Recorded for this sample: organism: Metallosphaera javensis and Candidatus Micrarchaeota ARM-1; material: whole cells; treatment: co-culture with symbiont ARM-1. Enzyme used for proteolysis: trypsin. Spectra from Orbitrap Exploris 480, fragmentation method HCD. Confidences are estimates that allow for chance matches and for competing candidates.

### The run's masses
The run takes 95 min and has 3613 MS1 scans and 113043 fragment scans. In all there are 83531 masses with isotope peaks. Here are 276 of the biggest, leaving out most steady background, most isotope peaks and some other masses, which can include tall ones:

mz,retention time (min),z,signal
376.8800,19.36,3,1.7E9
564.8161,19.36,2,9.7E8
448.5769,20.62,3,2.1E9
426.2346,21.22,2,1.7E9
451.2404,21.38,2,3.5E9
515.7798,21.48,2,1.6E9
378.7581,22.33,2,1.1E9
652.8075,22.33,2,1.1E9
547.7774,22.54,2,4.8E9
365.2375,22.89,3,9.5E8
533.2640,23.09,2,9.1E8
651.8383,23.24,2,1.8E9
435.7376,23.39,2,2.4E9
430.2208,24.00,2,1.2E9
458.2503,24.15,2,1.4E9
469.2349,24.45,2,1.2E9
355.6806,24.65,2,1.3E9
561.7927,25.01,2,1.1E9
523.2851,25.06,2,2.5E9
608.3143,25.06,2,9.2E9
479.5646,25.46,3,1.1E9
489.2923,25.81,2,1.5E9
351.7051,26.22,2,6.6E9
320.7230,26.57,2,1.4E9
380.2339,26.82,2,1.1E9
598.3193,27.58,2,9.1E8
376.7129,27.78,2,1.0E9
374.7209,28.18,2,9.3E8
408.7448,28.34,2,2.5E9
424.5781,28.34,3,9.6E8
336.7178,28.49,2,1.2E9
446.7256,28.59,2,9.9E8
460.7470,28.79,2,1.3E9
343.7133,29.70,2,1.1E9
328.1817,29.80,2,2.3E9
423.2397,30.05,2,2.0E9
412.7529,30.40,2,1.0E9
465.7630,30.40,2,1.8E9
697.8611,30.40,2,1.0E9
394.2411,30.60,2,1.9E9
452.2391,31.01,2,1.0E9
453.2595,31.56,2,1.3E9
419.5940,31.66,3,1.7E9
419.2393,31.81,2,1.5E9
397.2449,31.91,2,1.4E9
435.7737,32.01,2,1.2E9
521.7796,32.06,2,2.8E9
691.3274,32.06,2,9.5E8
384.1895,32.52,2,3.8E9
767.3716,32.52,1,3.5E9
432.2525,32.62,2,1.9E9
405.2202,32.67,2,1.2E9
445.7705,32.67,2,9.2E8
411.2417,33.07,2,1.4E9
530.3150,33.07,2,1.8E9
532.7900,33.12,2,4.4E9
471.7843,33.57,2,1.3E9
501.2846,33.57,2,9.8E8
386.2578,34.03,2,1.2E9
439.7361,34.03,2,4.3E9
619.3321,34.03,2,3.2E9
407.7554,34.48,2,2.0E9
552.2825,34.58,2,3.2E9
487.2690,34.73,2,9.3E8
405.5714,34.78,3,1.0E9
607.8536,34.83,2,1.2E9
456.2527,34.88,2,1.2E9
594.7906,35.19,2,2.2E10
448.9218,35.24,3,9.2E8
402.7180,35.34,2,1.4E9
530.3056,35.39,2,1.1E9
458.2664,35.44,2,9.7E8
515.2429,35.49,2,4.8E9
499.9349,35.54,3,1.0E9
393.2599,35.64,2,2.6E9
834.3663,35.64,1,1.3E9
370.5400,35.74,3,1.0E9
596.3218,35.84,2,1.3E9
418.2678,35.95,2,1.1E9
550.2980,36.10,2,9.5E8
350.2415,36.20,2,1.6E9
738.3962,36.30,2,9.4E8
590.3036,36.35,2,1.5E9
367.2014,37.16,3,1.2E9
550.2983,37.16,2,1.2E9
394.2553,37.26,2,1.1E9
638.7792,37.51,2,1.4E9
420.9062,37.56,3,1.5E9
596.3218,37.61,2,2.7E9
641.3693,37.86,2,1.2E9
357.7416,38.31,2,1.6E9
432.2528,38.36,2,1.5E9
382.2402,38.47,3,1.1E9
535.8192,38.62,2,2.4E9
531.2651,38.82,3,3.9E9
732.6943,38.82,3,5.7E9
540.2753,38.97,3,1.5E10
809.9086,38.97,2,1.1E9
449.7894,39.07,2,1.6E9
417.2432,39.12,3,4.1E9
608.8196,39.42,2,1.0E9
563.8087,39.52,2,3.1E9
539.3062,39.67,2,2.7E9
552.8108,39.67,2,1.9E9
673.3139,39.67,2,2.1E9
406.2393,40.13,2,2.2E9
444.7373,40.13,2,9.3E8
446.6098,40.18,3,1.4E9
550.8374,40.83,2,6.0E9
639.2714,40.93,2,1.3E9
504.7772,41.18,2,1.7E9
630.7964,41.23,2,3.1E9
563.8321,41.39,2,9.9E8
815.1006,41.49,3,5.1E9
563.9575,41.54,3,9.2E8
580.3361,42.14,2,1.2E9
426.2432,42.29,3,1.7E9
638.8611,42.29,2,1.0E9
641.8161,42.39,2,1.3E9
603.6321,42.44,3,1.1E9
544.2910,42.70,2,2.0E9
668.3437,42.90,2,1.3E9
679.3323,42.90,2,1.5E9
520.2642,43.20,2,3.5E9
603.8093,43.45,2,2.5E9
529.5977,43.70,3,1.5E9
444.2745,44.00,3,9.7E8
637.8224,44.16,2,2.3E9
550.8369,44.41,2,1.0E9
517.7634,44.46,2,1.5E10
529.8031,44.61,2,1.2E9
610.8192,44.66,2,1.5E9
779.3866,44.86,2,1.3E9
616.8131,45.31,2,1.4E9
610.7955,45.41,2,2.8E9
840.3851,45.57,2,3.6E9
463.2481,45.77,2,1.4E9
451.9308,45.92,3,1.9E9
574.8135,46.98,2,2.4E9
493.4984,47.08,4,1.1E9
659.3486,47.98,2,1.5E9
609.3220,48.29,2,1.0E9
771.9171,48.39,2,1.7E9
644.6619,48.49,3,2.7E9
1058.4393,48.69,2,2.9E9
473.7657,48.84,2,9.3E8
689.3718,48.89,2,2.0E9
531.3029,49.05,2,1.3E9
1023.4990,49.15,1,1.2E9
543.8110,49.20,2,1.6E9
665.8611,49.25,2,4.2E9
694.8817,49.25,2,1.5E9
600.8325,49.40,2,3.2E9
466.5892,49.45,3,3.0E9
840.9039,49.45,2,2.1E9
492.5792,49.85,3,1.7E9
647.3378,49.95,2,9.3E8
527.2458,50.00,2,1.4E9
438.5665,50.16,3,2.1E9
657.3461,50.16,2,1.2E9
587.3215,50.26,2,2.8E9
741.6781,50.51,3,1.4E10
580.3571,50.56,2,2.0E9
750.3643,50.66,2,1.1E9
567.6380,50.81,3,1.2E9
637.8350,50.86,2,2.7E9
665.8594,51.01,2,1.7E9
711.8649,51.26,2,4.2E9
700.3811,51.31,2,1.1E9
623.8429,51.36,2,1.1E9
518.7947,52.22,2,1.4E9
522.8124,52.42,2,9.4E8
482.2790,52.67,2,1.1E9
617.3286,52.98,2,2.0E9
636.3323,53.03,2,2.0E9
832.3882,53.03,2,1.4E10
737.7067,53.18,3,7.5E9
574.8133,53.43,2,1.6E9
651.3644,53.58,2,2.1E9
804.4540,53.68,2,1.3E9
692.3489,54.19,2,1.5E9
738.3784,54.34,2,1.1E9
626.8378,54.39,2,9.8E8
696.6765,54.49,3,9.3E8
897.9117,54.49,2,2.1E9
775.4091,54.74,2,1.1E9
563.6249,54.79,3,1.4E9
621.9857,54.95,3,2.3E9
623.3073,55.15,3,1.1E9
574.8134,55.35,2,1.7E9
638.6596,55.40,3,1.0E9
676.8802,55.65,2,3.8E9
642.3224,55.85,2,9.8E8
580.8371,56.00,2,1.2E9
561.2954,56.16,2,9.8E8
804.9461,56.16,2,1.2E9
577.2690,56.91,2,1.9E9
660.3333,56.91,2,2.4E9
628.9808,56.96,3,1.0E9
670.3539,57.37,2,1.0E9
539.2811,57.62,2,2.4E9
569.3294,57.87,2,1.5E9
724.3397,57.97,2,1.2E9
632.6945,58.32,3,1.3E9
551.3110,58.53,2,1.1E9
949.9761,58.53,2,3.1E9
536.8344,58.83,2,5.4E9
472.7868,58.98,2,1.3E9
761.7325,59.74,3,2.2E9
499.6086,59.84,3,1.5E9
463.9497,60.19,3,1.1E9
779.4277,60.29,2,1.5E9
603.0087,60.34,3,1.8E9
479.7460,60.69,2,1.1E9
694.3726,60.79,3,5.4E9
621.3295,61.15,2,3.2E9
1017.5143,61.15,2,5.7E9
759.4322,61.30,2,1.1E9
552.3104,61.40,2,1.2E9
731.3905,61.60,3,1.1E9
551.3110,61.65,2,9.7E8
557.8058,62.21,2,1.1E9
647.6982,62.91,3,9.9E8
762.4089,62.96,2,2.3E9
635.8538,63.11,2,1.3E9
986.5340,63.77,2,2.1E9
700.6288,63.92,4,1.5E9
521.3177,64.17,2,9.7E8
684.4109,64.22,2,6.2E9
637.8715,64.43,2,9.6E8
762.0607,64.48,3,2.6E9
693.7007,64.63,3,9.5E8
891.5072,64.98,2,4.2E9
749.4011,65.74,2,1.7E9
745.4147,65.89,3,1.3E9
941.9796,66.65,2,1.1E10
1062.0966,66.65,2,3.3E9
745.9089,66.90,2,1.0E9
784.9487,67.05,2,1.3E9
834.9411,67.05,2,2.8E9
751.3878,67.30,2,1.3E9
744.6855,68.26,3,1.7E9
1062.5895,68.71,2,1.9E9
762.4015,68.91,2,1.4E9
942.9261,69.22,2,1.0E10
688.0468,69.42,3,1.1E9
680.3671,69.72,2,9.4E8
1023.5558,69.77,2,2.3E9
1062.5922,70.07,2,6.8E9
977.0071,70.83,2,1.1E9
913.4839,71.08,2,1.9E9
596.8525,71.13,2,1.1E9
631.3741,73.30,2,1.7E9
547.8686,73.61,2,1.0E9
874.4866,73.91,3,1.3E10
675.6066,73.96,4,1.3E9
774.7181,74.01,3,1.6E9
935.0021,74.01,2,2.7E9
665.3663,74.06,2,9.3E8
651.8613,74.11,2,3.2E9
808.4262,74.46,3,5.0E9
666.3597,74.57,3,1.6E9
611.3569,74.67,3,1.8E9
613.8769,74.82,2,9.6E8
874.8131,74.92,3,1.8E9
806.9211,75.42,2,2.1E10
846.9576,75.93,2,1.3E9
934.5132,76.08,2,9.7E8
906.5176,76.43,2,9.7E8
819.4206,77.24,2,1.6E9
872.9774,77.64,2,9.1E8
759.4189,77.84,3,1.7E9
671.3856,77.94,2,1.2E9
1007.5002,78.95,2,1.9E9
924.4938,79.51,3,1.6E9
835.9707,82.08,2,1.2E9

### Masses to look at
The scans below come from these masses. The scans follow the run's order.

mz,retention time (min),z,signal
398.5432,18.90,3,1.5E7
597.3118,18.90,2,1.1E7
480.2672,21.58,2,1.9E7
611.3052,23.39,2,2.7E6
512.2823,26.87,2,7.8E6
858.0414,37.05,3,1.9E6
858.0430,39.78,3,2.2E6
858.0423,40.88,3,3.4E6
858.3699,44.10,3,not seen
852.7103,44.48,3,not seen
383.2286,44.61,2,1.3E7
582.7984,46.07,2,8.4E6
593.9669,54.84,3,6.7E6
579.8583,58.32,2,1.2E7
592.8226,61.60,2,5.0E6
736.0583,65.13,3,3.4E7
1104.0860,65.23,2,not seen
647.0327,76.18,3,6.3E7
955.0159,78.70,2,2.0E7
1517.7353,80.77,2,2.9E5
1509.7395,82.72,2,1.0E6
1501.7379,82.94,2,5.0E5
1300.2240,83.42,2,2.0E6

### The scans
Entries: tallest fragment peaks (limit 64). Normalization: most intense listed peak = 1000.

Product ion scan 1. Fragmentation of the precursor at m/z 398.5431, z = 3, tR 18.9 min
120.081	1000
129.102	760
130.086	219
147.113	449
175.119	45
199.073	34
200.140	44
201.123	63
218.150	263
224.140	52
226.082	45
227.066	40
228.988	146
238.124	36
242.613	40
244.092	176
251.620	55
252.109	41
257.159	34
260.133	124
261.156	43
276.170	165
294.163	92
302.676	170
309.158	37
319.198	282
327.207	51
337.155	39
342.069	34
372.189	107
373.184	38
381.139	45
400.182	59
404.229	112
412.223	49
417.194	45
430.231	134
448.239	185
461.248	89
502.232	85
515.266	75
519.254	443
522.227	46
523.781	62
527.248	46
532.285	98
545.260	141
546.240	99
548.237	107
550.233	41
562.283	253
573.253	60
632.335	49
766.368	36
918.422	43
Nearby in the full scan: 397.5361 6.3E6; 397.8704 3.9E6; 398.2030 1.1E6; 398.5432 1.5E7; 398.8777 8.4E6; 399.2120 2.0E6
Ion assignments: 147.113 (y1 +K), 218.150 (y2 +A), 319.198 (y3 +T), 448.239 (y4 +E), 562.283 (y5 +N), 523.781 (y9(2+)), 276.170 (b2 +FK), 404.229 (b3 +Q), 519.254 (b4 +D), 260.133 (b4(2+)), 632.335 (b5 +L), 129.102 (y1-18), 130.086 (y1-17), 200.140 (y2-18), 201.123 (y2-17), 430.231 (y4-18), 545.260 (y5-17), 515.266 (y9-17(2+)), 502.232 (b4-17), 251.620 (b4-17(2+)), 244.092 (int(QD)), 257.159 (int(KQ)), 372.189 (int(KQD)), 120.081 (imm F)
ID: FKQDLNETAK (confident)

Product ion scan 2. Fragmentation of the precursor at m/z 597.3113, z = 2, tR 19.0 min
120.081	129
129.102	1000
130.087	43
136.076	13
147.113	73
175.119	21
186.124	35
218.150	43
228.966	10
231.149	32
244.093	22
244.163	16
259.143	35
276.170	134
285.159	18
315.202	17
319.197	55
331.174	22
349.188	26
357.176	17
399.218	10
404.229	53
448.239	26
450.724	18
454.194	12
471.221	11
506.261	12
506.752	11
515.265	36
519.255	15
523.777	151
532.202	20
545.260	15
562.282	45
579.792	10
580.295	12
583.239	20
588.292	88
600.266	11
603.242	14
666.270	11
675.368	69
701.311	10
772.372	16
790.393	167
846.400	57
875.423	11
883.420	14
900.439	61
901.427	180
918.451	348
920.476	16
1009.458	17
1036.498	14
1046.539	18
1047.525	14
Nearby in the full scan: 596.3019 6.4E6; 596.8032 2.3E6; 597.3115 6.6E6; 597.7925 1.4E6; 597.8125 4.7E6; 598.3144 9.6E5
Same neutral mass as scan 1, in a different charge state and at about the same time. Shared peaks include scan 1's b3, b4, y1, y2, y3, y4, y5 and y9(2+).
Ion assignments: 147.113 (y1 +K), 218.150 (y2 +A), 319.197 (y3 +T), 448.239 (y4 +E), 562.282 (y5 +N), 675.368 (y6 +L), 790.393 (y7 +D), 918.451 (y8 +Q), 1046.539 (y9 +K), 523.777 (y9(2+)), 276.170 (b2 +FK), 404.229 (b3 +Q), 519.255 (b4 +D), 875.423 (b7 +LNE), 129.102 (y1-18), 130.087 (y1-17), 545.260 (y5-17), 900.439 (y8-18), 901.427 (y8-17), 450.724 (y8-18(2+)), 515.265 (y9-17(2+)), 259.143 (b2-17), 244.093 (int(QD)), 357.176 (int(QDL)), 471.221 (int(QDLN)), 120.081 (imm F)
ID: FKQDLNETAK (confident)

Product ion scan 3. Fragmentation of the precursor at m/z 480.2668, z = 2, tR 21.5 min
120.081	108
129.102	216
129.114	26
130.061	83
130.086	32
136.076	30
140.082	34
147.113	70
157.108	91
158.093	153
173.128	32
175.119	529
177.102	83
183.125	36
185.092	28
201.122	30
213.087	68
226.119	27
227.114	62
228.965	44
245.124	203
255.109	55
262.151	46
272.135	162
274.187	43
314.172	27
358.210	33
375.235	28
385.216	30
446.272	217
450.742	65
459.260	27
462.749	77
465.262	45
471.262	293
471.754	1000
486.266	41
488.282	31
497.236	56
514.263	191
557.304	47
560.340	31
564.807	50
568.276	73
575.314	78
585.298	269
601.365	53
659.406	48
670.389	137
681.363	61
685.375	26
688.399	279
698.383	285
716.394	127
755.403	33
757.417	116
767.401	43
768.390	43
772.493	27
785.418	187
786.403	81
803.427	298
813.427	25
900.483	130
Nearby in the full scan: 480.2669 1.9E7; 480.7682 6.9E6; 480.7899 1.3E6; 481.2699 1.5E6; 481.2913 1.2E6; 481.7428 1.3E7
Ion assignments: 175.119 (y1 +R), 262.151 (y2 +S), 375.235 (y3 +I), 314.172 (b3 +ALE), 585.298 (b5 +RD), 698.383 (b6 +I), 785.418 (b7 +S), 157.108 (y1-18), 158.093 (y1-17), 245.124 (y2-17), 358.210 (y3-17), 568.276 (b5-17), 681.363 (b6-17), 767.401 (b7-18), 768.390 (b7-17), 557.304 (a5), 670.389 (a6), 757.417 (a7), 471.262 (p-18(2+)), 471.754 (p-17(2+)), 173.128 (int(IS-28)), 201.122 (int(IS)), 272.135 (int(RD)), 385.216 (int(RDI)), 514.263 (int(LERD)), 129.114 (imm R)
ID: ALERDISR (possible)

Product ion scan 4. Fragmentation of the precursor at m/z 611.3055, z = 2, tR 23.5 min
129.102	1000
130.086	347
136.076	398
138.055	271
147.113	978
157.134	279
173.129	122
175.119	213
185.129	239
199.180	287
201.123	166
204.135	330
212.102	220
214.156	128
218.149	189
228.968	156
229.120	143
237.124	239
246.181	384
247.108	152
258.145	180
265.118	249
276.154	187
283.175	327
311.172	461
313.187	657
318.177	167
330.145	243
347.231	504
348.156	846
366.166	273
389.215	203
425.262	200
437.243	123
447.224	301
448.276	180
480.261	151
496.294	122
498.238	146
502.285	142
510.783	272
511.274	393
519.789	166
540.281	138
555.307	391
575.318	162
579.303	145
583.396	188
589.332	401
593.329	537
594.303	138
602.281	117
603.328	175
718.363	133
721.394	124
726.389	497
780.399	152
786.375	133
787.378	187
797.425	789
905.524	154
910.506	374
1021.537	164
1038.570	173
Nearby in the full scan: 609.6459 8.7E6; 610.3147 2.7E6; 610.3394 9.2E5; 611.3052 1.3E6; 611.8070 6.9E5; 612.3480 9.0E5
Ion assignments: 147.113 (y1 +K), 276.154 (y2 +E), 603.328 (y5 +EVV), 718.363 (y6 +D), 129.102 (y1-18), 130.086 (y1-17), 258.145 (y2-18), 579.303 (p-64(2+))
ID: M[Oxidation]DKIDEVVEK (probable)

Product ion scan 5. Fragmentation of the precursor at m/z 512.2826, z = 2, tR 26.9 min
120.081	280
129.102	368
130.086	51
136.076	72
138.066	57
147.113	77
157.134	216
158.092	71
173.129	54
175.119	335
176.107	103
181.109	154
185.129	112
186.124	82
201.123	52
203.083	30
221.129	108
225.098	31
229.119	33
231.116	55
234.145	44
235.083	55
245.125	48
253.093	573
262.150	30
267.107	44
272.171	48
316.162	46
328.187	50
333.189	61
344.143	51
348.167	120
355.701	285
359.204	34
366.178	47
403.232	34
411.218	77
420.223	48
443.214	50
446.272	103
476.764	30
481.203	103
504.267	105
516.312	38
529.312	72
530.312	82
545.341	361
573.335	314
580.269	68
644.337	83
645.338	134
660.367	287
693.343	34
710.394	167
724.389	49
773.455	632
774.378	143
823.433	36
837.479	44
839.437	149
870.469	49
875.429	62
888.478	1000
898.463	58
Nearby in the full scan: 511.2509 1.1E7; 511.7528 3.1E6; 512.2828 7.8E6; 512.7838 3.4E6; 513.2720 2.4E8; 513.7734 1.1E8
Ion assignments: no ion series assigned
ID: unknown

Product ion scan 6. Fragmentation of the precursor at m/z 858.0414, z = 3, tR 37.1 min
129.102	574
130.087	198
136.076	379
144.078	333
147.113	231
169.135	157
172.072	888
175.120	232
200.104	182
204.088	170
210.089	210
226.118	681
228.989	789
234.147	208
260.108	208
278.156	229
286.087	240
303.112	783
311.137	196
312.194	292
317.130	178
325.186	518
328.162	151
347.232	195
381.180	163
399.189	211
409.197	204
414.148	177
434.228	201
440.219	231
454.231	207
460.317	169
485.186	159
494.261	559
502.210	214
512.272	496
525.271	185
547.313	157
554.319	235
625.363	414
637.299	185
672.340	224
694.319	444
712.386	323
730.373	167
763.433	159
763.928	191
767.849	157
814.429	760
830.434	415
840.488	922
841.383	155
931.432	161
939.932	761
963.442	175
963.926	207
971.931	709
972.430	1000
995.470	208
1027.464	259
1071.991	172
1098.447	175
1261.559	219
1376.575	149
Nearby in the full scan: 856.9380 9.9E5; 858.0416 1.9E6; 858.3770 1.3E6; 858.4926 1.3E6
Ion assignments: 147.113 (y1 +K), 278.156 (y2 +M), 409.197 (y3 +M), 637.299 (y5 +PM), 694.319 (y6 +G), 1098.447 (y9 +EQM[Oxidation]), 971.931 (y16(2+)), 172.072 (b2 +NG), 303.112 (b3 +M), 502.210 (b5 +QA), 129.102 (y1-18), 130.087 (y1-17), 939.932 (y16-64(2+)), 1027.464 (y17-17(2+)), 286.087 (b3-17), 414.148 (b4-17), 485.186 (b5-17), 144.078 (a2), 317.130 (int(GMQ)), 325.186 (int(PQV)), 328.162 (int(QAQ)), 440.219 (int(PQVD)), 136.076 (imm Y), 972.430 (y16(2+) iso1)
ID: NGMQAQPQVDKNYEQM[Oxidation]GPMMMK (probable)

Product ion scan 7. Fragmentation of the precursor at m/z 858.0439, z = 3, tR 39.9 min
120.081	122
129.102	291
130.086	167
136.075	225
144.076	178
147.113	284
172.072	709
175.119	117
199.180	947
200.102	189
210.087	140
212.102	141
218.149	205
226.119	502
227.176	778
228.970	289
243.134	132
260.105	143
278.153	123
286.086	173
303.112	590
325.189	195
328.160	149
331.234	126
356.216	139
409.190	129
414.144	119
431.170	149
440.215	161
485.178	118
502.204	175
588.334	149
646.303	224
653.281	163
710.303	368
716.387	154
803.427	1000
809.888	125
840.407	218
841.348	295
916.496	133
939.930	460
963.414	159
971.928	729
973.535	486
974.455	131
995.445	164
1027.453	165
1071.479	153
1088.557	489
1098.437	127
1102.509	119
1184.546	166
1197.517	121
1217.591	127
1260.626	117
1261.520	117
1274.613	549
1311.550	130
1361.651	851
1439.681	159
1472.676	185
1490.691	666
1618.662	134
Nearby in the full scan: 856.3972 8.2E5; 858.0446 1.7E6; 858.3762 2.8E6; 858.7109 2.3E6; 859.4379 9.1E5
The same precursor as scan 6, but 3 min later. A modification may sit on another residue here, which would move the fragments between the two sites. The peaks in common include that scan's b2, b3, b5, y1, y2, y3, y9 and y16(2+).
Ion assignments: 147.113 (y1 +K), 278.153 (y2 +M), 409.190 (y3 +M), 653.281 (y5 +PM[Oxidation]), 710.303 (y6 +G), 841.348 (y7 +M), 1098.437 (y9 +EQ), 1261.520 (y10 +Y), 1618.662 (y13 +DKN), 971.928 (y16(2+) +PQV), 1071.479 (y18(2+) +AQ), 172.072 (b2 +NG), 303.112 (b3 +M), 431.170 (b4 +Q), 502.204 (b5 +A), 129.102 (y1-18), 130.086 (y1-17), 646.303 (y6-64), 1197.517 (y10-64), 1311.550 (y11-64), 939.930 (y16-64(2+)), 963.414 (y16-17(2+)), 1027.453 (y17-17(2+)), 286.086 (b3-17), 414.144 (b4-17), 485.178 (b5-17), 144.076 (a2), 325.189 (int(PQV)), 328.160 (int(QAQ)), 440.215 (int(PQVD)), 136.075 (imm Y)
ID: NGMQAQPQVDKNYEQMGPM[Oxidation]MMK (probable) / NGMQAQPQVDKNYEQMGPMM[Oxidation]MK (unlikely)
Too few site-determining ions to place the modification firmly.
Probable co-eluting peptide: ILESGEDGISQQELAK (2+), giving 218.149 (y2), 227.176 (b2), 331.234 (y3), 356.216 (b3), 588.334 (y5), 803.427 (y7), 973.535 (y9), 1088.557 (y10), 1274.613 (y12), 1361.651 (y13), 1490.691 (y14)

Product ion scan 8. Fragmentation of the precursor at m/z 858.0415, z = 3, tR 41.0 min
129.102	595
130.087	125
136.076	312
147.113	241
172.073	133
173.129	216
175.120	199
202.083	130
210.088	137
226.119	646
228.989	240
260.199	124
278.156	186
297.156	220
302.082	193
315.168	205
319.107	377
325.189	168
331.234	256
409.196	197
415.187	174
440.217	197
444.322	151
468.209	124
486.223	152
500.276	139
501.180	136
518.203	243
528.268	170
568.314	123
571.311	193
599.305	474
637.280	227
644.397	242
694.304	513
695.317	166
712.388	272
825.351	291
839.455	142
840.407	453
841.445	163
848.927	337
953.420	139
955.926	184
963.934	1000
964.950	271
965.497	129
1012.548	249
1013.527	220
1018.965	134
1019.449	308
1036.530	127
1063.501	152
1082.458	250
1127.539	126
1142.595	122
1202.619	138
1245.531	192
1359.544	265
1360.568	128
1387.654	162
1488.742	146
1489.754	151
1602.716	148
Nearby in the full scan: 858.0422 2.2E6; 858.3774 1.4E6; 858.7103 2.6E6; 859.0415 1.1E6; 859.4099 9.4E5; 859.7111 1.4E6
Same precursor as scan 6, but 4 min later. A modification may sit on another residue here, which would move the fragments between the two sites. The peaks in common include scan 6's b2, y1, y2, y3 and y6.
Ion assignments: 147.113 (y1 +K), 278.156 (y2 +M), 409.196 (y3 +M), 637.280 (y5 +PM), 694.304 (y6 +G), 825.351 (y7 +M), 953.420 (y8 +Q), 1082.458 (y9 +E), 1245.531 (y10 +Y), 1359.544 (y11 +N), 963.934 (y16(2+)), 1063.501 (y18(2+) +AQ), 172.073 (b2 +NG), 319.107 (b3 +M[Oxidation]), 518.203 (b5 +QA), 129.102 (y1-18), 130.087 (y1-17), 1018.965 (y17-18(2+)), 1019.449 (y17-17(2+)), 302.082 (b3-17), 501.180 (b5-17), 1602.716 (b14-17), 297.156 (int(AQP)), 325.189 (int(PQV)), 440.217 (int(PQVD)), 568.314 (int(PQVDK)), 136.076 (imm Y)
ID: NGM[Oxidation]QAQPQVDKNYEQMGPMMMK (confident)

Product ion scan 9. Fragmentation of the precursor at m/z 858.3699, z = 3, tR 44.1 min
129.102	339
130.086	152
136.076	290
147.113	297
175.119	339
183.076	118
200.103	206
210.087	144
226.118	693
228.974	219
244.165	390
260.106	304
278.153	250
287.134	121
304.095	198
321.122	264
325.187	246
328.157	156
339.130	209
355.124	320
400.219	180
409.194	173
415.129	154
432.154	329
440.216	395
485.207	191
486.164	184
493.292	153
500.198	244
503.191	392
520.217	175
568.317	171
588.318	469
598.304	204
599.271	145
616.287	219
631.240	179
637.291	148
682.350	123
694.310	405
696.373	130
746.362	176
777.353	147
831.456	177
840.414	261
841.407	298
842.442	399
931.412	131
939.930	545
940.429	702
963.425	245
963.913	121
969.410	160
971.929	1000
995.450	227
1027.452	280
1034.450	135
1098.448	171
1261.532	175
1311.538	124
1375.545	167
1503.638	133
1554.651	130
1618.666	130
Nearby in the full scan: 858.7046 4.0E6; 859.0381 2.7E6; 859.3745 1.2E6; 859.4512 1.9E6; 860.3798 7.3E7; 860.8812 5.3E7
Against scan 7, the neutral mass is about 0.98 Da heavier. Shared peaks include scan 7's y1, y2, y3, y9, y10, y13 and y16(2+). Shifted by that mass: that scan's b3 to 304.095, b4 to 432.154, b5 to 503.191.
Ion assignments: 147.113 (y1 +K), 278.153 (y2 +M), 409.194 (y3 +M), 637.291 (y5 +PM), 694.310 (y6 +G), 969.410 (y8 +QM[Oxidation]), 485.207 (y8(2+)), 1098.448 (y9 +E), 1261.532 (y10 +Y), 1375.545 (y11 +N), 1503.638 (y12 +K), 1618.666 (y13 +D), 971.929 (y16(2+) +PQV), 304.095 (b3 +N[Deamidated]GM), 432.154 (b4 +Q), 503.191 (b5 +A), 631.240 (b6 +Q), 129.102 (y1-18), 130.086 (y1-17), 1034.450 (y9-64), 939.930 (y16-64(2+)), 963.425 (y16-17(2+)), 1027.452 (y17-17(2+)), 415.129 (b4-17), 486.164 (b5-17), 931.412 (b16-18(2+)), 325.187 (int(PQV)), 440.216 (int(PQVD)), 682.350 (int(PQVDKN)), 136.076 (imm Y), 940.429 (y16-64(2+) iso1)
ID: N[Deamidated]GMQAQPQVDKNYEQM[Oxidation]GPMMMK (probable)

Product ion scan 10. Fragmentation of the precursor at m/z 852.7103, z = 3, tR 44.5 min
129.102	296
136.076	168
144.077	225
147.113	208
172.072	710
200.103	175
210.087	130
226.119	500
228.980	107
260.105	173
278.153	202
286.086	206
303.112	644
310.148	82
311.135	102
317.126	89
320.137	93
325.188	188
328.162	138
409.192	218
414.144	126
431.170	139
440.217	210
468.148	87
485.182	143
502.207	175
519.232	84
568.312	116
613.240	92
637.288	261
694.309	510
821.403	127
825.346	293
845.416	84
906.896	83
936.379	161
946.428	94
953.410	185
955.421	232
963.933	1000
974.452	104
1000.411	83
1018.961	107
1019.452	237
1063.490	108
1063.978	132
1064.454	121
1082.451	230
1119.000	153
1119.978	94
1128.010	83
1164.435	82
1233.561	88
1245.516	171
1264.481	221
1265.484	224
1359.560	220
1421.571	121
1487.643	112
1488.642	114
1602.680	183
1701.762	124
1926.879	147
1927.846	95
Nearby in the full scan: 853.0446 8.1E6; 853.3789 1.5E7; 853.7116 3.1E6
Against scan 6, this peptide measures about 15.99 Da lighter. Recurring here: that scan's b2, b3, b5, y1, y2, y3, y5 and y6. Moved by the same mass, divided by the ion's charge: that scan's y9 to 1082.451, y16(2+) to 963.933.
Ion assignments: 147.113 (y1 +K), 278.153 (y2 +M), 409.192 (y3 +M), 637.288 (y5 +PM), 694.309 (y6 +G), 825.346 (y7 +M), 953.410 (y8 +Q), 1082.451 (y9 +E), 1245.516 (y10 +Y), 1359.560 (y11 +N), 1487.643 (y12 +K), 1602.680 (y13 +D), 1701.762 (y14 +V), 1926.879 (y16 +PQ), 963.933 (y16(2+)), 1063.490 (y18(2+) +AQ), 172.072 (b2 +NG), 303.112 (b3 +M), 431.170 (b4 +Q), 502.207 (b5 +A), 129.102 (y1-18), 936.379 (y8-17), 1064.454 (y9-18), 906.896 (y15-17(2+)), 955.421 (y16-17(2+)), 1018.961 (y17-18(2+)), 1019.452 (y17-17(2+)), 1119.000 (y19-17(2+)), 286.086 (b3-17), 414.144 (b4-17), 485.182 (b5-17), 613.240 (b6-17), 144.077 (a2), 200.103 (int(QA)), 226.119 (int(QP)), 260.105 (int(MQ)), 317.126 (int(GMQ)), 325.188 (int(PQV)), 328.162 (int(QAQ)), 440.217 (int(PQVD)), 568.312 (int(PQVDK)), 136.076 (imm Y), 1488.642 (y12 iso1)
ID: NGMQAQPQVDKNYEQMGPMMMK (confident)

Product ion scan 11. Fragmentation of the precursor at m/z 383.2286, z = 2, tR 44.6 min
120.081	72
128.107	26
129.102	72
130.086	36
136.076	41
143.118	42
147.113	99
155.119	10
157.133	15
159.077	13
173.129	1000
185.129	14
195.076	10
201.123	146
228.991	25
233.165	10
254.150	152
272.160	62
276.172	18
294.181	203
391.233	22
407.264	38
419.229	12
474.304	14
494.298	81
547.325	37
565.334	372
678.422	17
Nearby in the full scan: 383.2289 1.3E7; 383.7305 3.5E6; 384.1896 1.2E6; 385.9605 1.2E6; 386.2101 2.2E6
Ion assignments: 147.113 (y1 +K), 294.181 (y2 +F), 407.264 (y3 +L), 494.298 (y4 +S), 565.334 (y5 +A), 678.422 (y6 +L), 201.123 (b2 +SL), 272.160 (b3 +A), 129.102 (y1-18), 130.086 (y1-17), 276.172 (y2-18), 547.325 (y5-18), 254.150 (b3-18), 173.129 (a2), 157.133 (int(LA-28)), 159.077 (int(AS)), 185.129 (int(LA)), 419.229 (int(ASLF)), 120.081 (imm F)
ID: SLASLFK (confident)

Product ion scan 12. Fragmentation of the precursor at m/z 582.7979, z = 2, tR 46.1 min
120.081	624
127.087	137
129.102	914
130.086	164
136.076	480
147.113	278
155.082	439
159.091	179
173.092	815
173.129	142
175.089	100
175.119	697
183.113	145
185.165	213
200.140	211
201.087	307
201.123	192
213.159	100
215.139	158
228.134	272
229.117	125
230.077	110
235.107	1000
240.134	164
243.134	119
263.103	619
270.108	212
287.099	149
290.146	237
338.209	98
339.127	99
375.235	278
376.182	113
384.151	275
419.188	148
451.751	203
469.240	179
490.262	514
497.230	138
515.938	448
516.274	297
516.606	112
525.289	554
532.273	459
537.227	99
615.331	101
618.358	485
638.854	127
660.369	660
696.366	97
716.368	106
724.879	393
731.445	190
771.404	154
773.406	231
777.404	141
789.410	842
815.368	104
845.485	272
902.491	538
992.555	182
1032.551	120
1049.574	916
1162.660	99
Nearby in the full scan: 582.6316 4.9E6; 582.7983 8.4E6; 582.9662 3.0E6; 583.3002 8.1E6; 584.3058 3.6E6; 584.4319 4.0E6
Ion assignments: 175.119 (y1 +R), 290.146 (y2 +D), 419.188 (y3 +E), 532.273 (y4 +L), 660.369 (y5 +K), 789.410 (y6 +E), 902.491 (y7 +I), 451.751 (y7(2+)), 525.289 (y8(2+) +F), 263.103 (b2 +DF), 771.404 (y6-18), 235.107 (a2), 215.139 (int(IE-28)), 243.134 (int(IE)), 120.081 (imm F)
ID: DFIEKLEDR (confident)

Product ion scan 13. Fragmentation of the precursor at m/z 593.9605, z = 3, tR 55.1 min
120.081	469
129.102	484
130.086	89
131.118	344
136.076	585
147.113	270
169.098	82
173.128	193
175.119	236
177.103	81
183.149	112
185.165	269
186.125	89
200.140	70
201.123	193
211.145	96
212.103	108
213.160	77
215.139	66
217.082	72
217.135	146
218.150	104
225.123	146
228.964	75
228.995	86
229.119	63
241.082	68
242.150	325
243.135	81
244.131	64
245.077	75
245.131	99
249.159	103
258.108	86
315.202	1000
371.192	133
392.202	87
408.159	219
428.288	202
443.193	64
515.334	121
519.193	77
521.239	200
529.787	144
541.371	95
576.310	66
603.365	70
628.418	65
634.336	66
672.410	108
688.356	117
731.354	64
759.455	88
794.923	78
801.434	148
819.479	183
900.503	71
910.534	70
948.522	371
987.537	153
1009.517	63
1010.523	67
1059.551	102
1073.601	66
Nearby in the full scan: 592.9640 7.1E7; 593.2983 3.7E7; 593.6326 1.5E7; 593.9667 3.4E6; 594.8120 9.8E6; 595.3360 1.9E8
Ion assignments: no ion series assigned
ID: unassigned

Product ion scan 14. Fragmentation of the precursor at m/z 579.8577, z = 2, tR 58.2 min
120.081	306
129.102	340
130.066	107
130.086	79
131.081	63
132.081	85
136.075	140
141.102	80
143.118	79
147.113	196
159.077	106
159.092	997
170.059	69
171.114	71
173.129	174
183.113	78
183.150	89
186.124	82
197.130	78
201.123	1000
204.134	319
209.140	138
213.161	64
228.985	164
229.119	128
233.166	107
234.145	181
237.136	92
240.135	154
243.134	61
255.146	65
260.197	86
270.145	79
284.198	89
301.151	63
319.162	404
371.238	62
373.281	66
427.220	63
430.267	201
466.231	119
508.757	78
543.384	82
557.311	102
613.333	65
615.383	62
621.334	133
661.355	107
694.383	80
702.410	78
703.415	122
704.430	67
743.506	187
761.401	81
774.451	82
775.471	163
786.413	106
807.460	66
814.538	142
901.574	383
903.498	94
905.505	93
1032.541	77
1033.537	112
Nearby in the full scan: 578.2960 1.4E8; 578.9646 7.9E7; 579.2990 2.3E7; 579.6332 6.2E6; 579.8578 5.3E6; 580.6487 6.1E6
Ion assignments: 147.113 (y1 +K), 260.197 (y2 +L), 373.281 (y3 +I), 543.384 (y5 +GL), 743.506 (y7 +SL), 814.538 (y8 +A), 901.574 (y9 +S), 159.077 (b2 +GT), 129.102 (y1-18), 130.086 (y1-17), 240.135 (b3-18), 131.081 (a2)
ID: GTVSASLGLILK (confident)

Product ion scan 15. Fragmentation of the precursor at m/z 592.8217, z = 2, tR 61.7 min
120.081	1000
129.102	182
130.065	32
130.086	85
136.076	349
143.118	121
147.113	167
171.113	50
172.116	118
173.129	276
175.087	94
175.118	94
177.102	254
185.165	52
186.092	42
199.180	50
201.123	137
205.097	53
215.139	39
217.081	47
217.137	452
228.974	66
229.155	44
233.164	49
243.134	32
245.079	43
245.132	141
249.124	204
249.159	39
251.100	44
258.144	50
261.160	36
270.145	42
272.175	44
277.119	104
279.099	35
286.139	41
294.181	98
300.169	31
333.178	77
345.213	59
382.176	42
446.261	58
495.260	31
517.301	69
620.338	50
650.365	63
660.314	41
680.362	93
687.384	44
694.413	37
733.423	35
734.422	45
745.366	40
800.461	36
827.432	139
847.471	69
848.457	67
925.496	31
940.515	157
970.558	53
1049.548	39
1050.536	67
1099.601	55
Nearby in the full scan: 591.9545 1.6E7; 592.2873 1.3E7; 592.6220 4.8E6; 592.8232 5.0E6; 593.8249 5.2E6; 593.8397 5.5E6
Ion assignments: 147.113 (y1 +K), 333.178 (y3 +GE), 446.261 (y4 +I), 517.301 (y5 +A), 680.362 (y6 +Y), 827.432 (y7 +F), 940.515 (y8 +I), 245.132 (b2 +MI), 129.102 (y1-18), 130.086 (y1-17), 258.144 (y2-18), 217.137 (a2), 143.118 (int(IG-28)), 171.113 (int(IG)), 233.164 (int(IF-28)), 261.160 (int(IF)), 382.176 (int(FYA)), 495.260 (int(IFYA)), 120.081 (imm F), 136.076 (imm Y)
ID: MIIFYAIGEK (confident)

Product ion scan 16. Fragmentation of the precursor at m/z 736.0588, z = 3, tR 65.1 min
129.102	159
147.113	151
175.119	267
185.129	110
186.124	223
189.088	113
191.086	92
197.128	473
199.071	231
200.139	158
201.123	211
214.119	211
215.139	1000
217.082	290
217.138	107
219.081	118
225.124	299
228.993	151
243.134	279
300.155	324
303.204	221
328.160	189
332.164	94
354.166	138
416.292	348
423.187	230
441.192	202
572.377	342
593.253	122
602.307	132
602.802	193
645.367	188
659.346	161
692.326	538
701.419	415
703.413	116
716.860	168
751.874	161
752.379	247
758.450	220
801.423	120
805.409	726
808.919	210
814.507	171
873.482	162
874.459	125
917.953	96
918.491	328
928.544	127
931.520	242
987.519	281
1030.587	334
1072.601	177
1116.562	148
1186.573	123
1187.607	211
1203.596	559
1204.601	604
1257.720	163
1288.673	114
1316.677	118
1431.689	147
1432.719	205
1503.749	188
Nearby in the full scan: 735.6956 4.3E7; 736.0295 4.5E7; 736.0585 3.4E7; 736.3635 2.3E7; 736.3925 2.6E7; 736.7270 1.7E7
Ion assignments: 147.113 (y1 +K), 303.204 (y3 +GV), 416.292 (y4 +L), 572.377 (y6 +GV), 701.419 (y7 +E), 814.507 (y8 +L), 928.544 (y9 +N), 1072.601 (y11 +GS), 1288.673 (y13 +TD), 186.124 (b2 +KG), 593.253 (b5 +DEY), 692.326 (b6 +V), 805.409 (b7 +I), 918.491 (b8 +I), 129.102 (y1-18), 1116.562 (b10-18), 300.155 (int(LEG))
ID: KGDEYVIITDGSNLEGVLGVK (confident)

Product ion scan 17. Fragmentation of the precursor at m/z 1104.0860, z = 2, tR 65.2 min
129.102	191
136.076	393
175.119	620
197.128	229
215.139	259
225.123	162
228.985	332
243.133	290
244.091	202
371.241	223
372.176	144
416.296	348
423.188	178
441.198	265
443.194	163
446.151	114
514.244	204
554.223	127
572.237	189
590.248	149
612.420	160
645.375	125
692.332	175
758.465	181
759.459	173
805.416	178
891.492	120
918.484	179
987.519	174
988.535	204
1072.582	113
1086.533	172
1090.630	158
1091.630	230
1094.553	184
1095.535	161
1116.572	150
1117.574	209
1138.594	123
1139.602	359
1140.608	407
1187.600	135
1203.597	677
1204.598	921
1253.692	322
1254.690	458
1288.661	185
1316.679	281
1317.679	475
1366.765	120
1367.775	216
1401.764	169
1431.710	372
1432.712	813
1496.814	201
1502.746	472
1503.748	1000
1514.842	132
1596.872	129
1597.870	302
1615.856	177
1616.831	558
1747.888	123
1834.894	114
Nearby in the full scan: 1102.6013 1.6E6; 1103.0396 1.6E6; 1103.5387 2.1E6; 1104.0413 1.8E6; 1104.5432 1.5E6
Ion assignments: 1072.582 (y11), 1288.661 (y13 +TD), 1401.764 (y14 +I), 1514.842 (y15 +I), 692.332 (b6), 805.416 (b7 +I), 918.484 (b8 +I), 129.102 (y1-18), 1496.814 (y15-18), 1596.872 (y16-17), 1116.572 (b10-18), 136.076 (imm Y), 1117.574 (b10-18 iso1), 1597.870 (y16-17 iso1)
ID: KGDEYVIITDGSNLEGVLGVK with an M+1 precursor (possible)

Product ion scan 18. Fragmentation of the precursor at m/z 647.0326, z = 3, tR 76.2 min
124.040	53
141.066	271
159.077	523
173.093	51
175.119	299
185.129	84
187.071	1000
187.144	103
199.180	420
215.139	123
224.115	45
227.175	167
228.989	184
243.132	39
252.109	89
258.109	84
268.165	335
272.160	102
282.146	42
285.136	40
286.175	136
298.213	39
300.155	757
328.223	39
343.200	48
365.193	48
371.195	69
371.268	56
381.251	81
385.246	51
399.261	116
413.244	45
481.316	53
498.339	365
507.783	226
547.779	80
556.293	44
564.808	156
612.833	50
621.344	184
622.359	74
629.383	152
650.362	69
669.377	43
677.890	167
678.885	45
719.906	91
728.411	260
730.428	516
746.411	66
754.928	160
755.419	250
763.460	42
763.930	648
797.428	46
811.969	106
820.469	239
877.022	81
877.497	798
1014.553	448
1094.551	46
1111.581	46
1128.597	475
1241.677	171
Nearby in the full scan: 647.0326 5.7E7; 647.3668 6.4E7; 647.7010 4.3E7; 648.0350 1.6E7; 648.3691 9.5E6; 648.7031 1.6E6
Ion assignments: 175.119 (y1 +R), 498.339 (y4 +PLI), 629.383 (y5 +M), 730.428 (y6 +T), 877.497 (y7 +F), 1014.553 (y8 +H), 507.783 (y8(2+)), 1128.597 (y9 +N), 564.808 (y9(2+)), 1241.677 (y10 +L), 621.344 (y10(2+)), 677.890 (y11(2+) +L), 728.411 (y12(2+) +T), 763.930 (y13(2+) +A), 820.469 (y14(2+) +I), 877.022 (y15(2+) +L), 187.071 (b2 +GE), 300.155 (b3 +L), 413.244 (b4 +I), 481.316 (y4-17), 1111.581 (y9-17), 556.293 (y9-17(2+)), 612.833 (y10-17(2+)), 669.377 (y11-17(2+)), 719.906 (y12-17(2+)), 754.928 (y13-18(2+)), 755.419 (y13-17(2+)), 811.969 (y14-17(2+)), 282.146 (b3-18), 159.077 (a2), 272.160 (a3), 385.246 (a4), 173.093 (int(AT)), 185.129 (int(IA)), 187.144 (int(TL-28)), 199.180 (int(LI-28)), 215.139 (int(TL)), 224.115 (int(NH-28)), 227.175 (int(LI)), 243.132 (int(EL)), 252.109 (int(NH)), 268.165 (int(IAT-18)), 285.136 (int(HF)), 286.175 (int(IAT)), 298.213 (int(LIA)), 328.223 (int(TLL)), 365.193 (int(LNH)), 399.261 (int(LIAT))
ID: GELIATLLNHFTMPLIR (confident)

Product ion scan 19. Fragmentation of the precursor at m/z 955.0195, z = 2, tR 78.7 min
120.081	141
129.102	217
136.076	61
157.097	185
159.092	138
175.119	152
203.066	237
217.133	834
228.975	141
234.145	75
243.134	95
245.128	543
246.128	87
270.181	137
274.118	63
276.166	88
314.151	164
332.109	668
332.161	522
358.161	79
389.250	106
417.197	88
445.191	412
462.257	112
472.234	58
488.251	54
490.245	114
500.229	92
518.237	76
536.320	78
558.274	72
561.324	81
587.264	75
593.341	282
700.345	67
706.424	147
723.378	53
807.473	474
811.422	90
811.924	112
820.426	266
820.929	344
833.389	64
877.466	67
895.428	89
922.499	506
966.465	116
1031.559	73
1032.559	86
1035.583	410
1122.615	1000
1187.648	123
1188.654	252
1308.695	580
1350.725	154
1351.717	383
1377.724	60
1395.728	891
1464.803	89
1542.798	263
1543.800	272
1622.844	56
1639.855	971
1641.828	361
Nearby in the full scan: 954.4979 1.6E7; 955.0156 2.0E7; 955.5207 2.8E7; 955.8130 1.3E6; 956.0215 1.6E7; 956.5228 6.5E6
Ion assignments: 175.119 (y1 +R), 276.166 (y2 +T), 389.250 (y3 +L), 536.320 (y4 +F), 593.341 (y5 +G), 706.424 (y6 +L), 807.473 (y7 +T), 922.499 (y8 +D), 1035.583 (y9 +L), 1122.615 (y10 +S), 1308.695 (y11 +W), 1395.728 (y12 +S), 1542.798 (y13 +F), 1639.855 (y14 +P), 820.426 (y14(2+)), 157.097 (b2 +GV), 270.181 (b3 +I), 1377.724 (y12-18), 811.422 (y14-18(2+)), 129.102 (a2), 217.133 (int(PF-28)), 245.128 (int(PF)), 274.118 (int(SW)), 314.151 (int(PFS-18)), 332.161 (int(PFS)), 417.197 (int(SLDT)), 518.237 (int(PFSW)), 120.081 (imm F), 159.092 (imm W), 811.924 (y14-18(2+) iso1), 820.929 (y14(2+) iso1), 1543.800 (y13 iso1)
ID: GVIPFSWSLDTLGFLTR (probable)

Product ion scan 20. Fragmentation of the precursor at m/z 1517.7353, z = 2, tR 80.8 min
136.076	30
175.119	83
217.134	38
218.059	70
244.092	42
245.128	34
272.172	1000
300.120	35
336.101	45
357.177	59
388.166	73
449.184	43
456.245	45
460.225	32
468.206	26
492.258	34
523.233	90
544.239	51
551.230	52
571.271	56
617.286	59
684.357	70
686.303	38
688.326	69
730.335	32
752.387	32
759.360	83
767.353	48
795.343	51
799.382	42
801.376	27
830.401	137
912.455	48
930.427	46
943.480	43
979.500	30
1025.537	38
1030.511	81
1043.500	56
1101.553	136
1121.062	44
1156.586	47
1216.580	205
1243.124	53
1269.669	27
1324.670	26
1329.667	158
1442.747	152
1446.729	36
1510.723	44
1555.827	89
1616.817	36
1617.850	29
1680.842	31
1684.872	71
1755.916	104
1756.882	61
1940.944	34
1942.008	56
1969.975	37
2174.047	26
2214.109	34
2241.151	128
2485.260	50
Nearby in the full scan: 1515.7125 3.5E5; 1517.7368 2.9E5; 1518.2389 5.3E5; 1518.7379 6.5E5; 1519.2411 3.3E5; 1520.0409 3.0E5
Ion assignments: 175.119 (y1 +R), 492.258 (y4 +GLM[Oxidation]), 752.387 (y6 +LM[Oxidation]), 979.500 (y8 +QV), 1510.723 (y13), 1680.842 (y15 +GL), 244.092 (b3 +DAG), 357.177 (b4 +L), 456.245 (b5 +V), 571.271 (b6 +D), 684.357 (b7 +I), 1446.729 (y13-64), 136.076 (imm Y)
ID: DAGLVDILSFC[Carbamidomethyl]YGLSETDVQVLM[Oxidation]GLM[Oxidation]R (probable)

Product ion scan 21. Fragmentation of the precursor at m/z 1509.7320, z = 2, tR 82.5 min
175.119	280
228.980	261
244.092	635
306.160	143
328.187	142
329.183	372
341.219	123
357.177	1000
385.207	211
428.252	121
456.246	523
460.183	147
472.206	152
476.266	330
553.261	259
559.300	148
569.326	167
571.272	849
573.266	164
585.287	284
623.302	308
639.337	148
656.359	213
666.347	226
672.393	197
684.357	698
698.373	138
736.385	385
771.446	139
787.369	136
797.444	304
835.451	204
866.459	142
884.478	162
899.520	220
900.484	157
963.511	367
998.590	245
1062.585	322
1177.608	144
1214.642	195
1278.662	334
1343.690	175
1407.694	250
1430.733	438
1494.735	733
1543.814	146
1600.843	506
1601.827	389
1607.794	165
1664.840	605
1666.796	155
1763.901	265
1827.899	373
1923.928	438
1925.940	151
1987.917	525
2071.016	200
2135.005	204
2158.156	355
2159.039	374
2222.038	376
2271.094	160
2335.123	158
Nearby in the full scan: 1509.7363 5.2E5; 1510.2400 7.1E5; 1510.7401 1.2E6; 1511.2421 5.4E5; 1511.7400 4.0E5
Compared with scan 20, the neutral mass is about 16.01 Da lighter. Shared peaks include that scan's b3, b4, b5, b6, b7 and y1. Shifted by that mass: that scan's y6 to 736.385, y8 to 963.511, y13 to 1494.735, y15 to 1664.840.
Ion assignments: 175.119 (y1 +R), 306.160 (y2 +M), 476.266 (y4 +GL), 623.302 (y5 +M[Oxidation]), 736.385 (y6 +L), 835.451 (y7 +V), 963.511 (y8 +Q), 1062.585 (y9 +V), 1177.608 (y10 +D), 1278.662 (y11 +T), 1407.694 (y12 +E), 1494.735 (y13 +S), 1607.794 (y14 +L), 1664.840 (y15 +G), 1827.899 (y16 +Y), 1987.917 (y17 +C[Carbamidomethyl]), 2135.005 (y18 +F), 2222.038 (y19 +S), 2335.123 (y20 +L), 244.092 (b3 +DAG), 357.177 (b4 +L), 456.246 (b5 +V), 571.272 (b6 +D), 684.357 (b7 +I), 797.444 (b8 +L), 884.478 (b9 +S), 559.300 (y5-64), 899.520 (y8-64), 1430.733 (y13-64), 1543.814 (y14-64), 1600.843 (y15-64), 1763.901 (y16-64), 1923.928 (y17-64), 553.261 (b6-18), 666.347 (b7-18), 866.459 (b9-18), 329.183 (a4), 428.252 (a5), 656.359 (a7), 328.187 (int(LVD)), 341.219 (int(QVL)), 385.207 (int(GLVD))
ID: DAGLVDILSFC[Carbamidomethyl]YGLSETDVQVLM[Oxidation]GLMR (confident)

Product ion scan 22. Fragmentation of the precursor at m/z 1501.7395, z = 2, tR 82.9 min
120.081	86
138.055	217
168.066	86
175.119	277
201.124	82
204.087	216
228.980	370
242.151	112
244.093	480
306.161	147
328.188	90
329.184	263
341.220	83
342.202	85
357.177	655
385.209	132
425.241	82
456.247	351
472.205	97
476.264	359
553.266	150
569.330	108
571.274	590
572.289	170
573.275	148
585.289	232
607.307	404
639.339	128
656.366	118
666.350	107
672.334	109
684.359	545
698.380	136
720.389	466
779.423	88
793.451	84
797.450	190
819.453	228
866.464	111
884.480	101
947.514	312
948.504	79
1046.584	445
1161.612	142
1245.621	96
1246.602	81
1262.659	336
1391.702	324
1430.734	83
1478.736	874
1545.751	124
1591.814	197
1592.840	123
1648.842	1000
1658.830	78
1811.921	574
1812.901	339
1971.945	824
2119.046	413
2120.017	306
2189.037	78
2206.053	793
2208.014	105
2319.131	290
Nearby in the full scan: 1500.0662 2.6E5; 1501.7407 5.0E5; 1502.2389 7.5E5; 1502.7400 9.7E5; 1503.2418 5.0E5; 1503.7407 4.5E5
Compared with scan 21, this peptide measures about 15.99 Da lighter. The peaks in common include that scan's b5, b6, b7, b8, b9, y1, y2 and y4. Shifted by that mass: scan 21's y5 to 607.307, y6 to 720.389, y7 to 819.453, y8 to 947.514, y9 to 1046.584.
Ion assignments: 175.119 (y1 +R), 306.161 (y2 +M), 476.264 (y4 +GL), 607.307 (y5 +M), 720.389 (y6 +L), 819.453 (y7 +V), 947.514 (y8 +Q), 1046.584 (y9 +V), 1161.612 (y10 +D), 1262.659 (y11 +T), 1391.702 (y12 +E), 1478.736 (y13 +S), 1591.814 (y14 +L), 1648.842 (y15 +G), 1811.921 (y16 +Y), 1971.945 (y17 +C[Carbamidomethyl]), 2206.053 (y19 +SF), 2319.131 (y20 +L), 244.093 (b3 +DAG), 357.177 (b4 +L), 456.247 (b5 +V), 571.274 (b6 +D), 684.359 (b7 +I), 797.450 (b8 +L), 884.480 (b9 +S), 1245.621 (y11-17), 2189.037 (y19-17), 553.266 (b6-18), 666.350 (b7-18), 779.423 (b8-18), 866.464 (b9-18), 329.184 (a4), 656.366 (a7), 201.124 (int(LS)), 242.151 (int(AGL)), 328.188 (int(LVD)), 341.220 (int(QVL)), 342.202 (int(DIL)), 385.209 (int(GLVD)), 120.081 (imm F)
ID: DAGLVDILSFC[Carbamidomethyl]YGLSETDVQVLMGLMR (confident)

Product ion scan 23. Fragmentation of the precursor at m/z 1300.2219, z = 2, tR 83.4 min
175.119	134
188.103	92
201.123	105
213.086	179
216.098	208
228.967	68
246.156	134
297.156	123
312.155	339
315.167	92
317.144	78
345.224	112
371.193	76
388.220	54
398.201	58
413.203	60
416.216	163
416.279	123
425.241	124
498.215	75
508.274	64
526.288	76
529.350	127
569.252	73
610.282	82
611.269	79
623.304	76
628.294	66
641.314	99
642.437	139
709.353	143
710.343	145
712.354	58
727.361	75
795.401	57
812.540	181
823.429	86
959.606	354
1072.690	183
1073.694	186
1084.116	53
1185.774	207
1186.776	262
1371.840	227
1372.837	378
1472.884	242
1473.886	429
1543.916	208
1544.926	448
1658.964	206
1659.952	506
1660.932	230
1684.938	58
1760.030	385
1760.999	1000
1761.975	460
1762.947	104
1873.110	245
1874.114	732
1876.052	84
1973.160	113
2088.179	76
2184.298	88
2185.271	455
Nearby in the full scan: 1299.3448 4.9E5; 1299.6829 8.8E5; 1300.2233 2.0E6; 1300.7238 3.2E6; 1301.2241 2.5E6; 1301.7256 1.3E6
Ion assignments: 175.119 (y1 +R), 246.156 (y2 +A), 345.224 (y3 +V), 529.350 (y5 +LA), 642.437 (y6 +L), 812.540 (y8 +GL), 959.606 (y9 +F), 1072.690 (y10 +I), 1185.774 (y11 +L), 1371.840 (y13 +AD), 1472.884 (y14 +T), 1543.916 (y15 +A), 1658.964 (y16 +D), 1873.110 (y18 +LT), 201.123 (b2 +VT), 315.167 (b3 +N), 416.216 (b4 +T), 628.294 (b6 +PD), 727.361 (b7 +V), 1084.116 (y21-17(2+)), 297.156 (b3-18), 398.201 (b4-18), 610.282 (b6-18), 611.269 (b6-17), 709.353 (b7-18), 710.343 (b7-17), 823.429 (b8-17), 388.220 (a4), 312.155 (int(PDV)), 317.144 (int(TNT)), 413.203 (int(TPDV)), 425.241 (int(PDVL)), 526.288 (int(PDVLT)), 641.314 (int(PDVLTD)), 1073.694 (y10 iso1), 1186.776 (y11 iso1), 1372.837 (y13 iso1), 1473.886 (y14 iso1)
ID: VTNTPDVLTDATADLIFGLLLAVAR (confident)

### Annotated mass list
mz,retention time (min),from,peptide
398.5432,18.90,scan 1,FKQDLNETAK
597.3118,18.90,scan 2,FKQDLNETAK
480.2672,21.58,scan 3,ALERDISR (only a guess)
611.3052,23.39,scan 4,M[Oxidation]DKIDEVVEK
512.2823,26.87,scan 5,unassigned
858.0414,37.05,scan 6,NGMQAQPQVDKNYEQM[Oxidation]GPMMMK
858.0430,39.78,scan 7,NGMQAQPQVDKNYEQMGPM[Oxidation]MMK (site uncertain)
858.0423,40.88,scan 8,NGM[Oxidation]QAQPQVDKNYEQMGPMMMK
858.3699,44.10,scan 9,N[Deamidated]GMQAQPQVDKNYEQM[Oxidation]GPMMMK
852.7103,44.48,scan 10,NGMQAQPQVDKNYEQMGPMMMK
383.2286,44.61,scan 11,SLASLFK
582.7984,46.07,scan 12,DFIEKLEDR
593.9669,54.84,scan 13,unassigned
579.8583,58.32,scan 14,GTVSASLGLILK
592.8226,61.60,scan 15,MIIFYAIGEK
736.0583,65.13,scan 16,KGDEYVIITDGSNLEGVLGVK
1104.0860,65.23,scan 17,KGDEYVIITDGSNLEGVLGVK with an M+1 precursor (uncertain)
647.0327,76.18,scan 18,GELIATLLNHFTMPLIR
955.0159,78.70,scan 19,GVIPFSWSLDTLGFLTR
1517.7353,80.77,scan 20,DAGLVDILSFC[Carbamidomethyl]YGLSETDVQVLM[Oxidation]GLM[Oxidation]R
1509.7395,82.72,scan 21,DAGLVDILSFC[Carbamidomethyl]YGLSETDVQVLM[Oxidation]GLMR
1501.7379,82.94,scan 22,DAGLVDILSFC[Carbamidomethyl]YGLSETDVQVLMGLMR
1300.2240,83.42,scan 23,VTNTPDVLTDATADLIFGLLLAVAR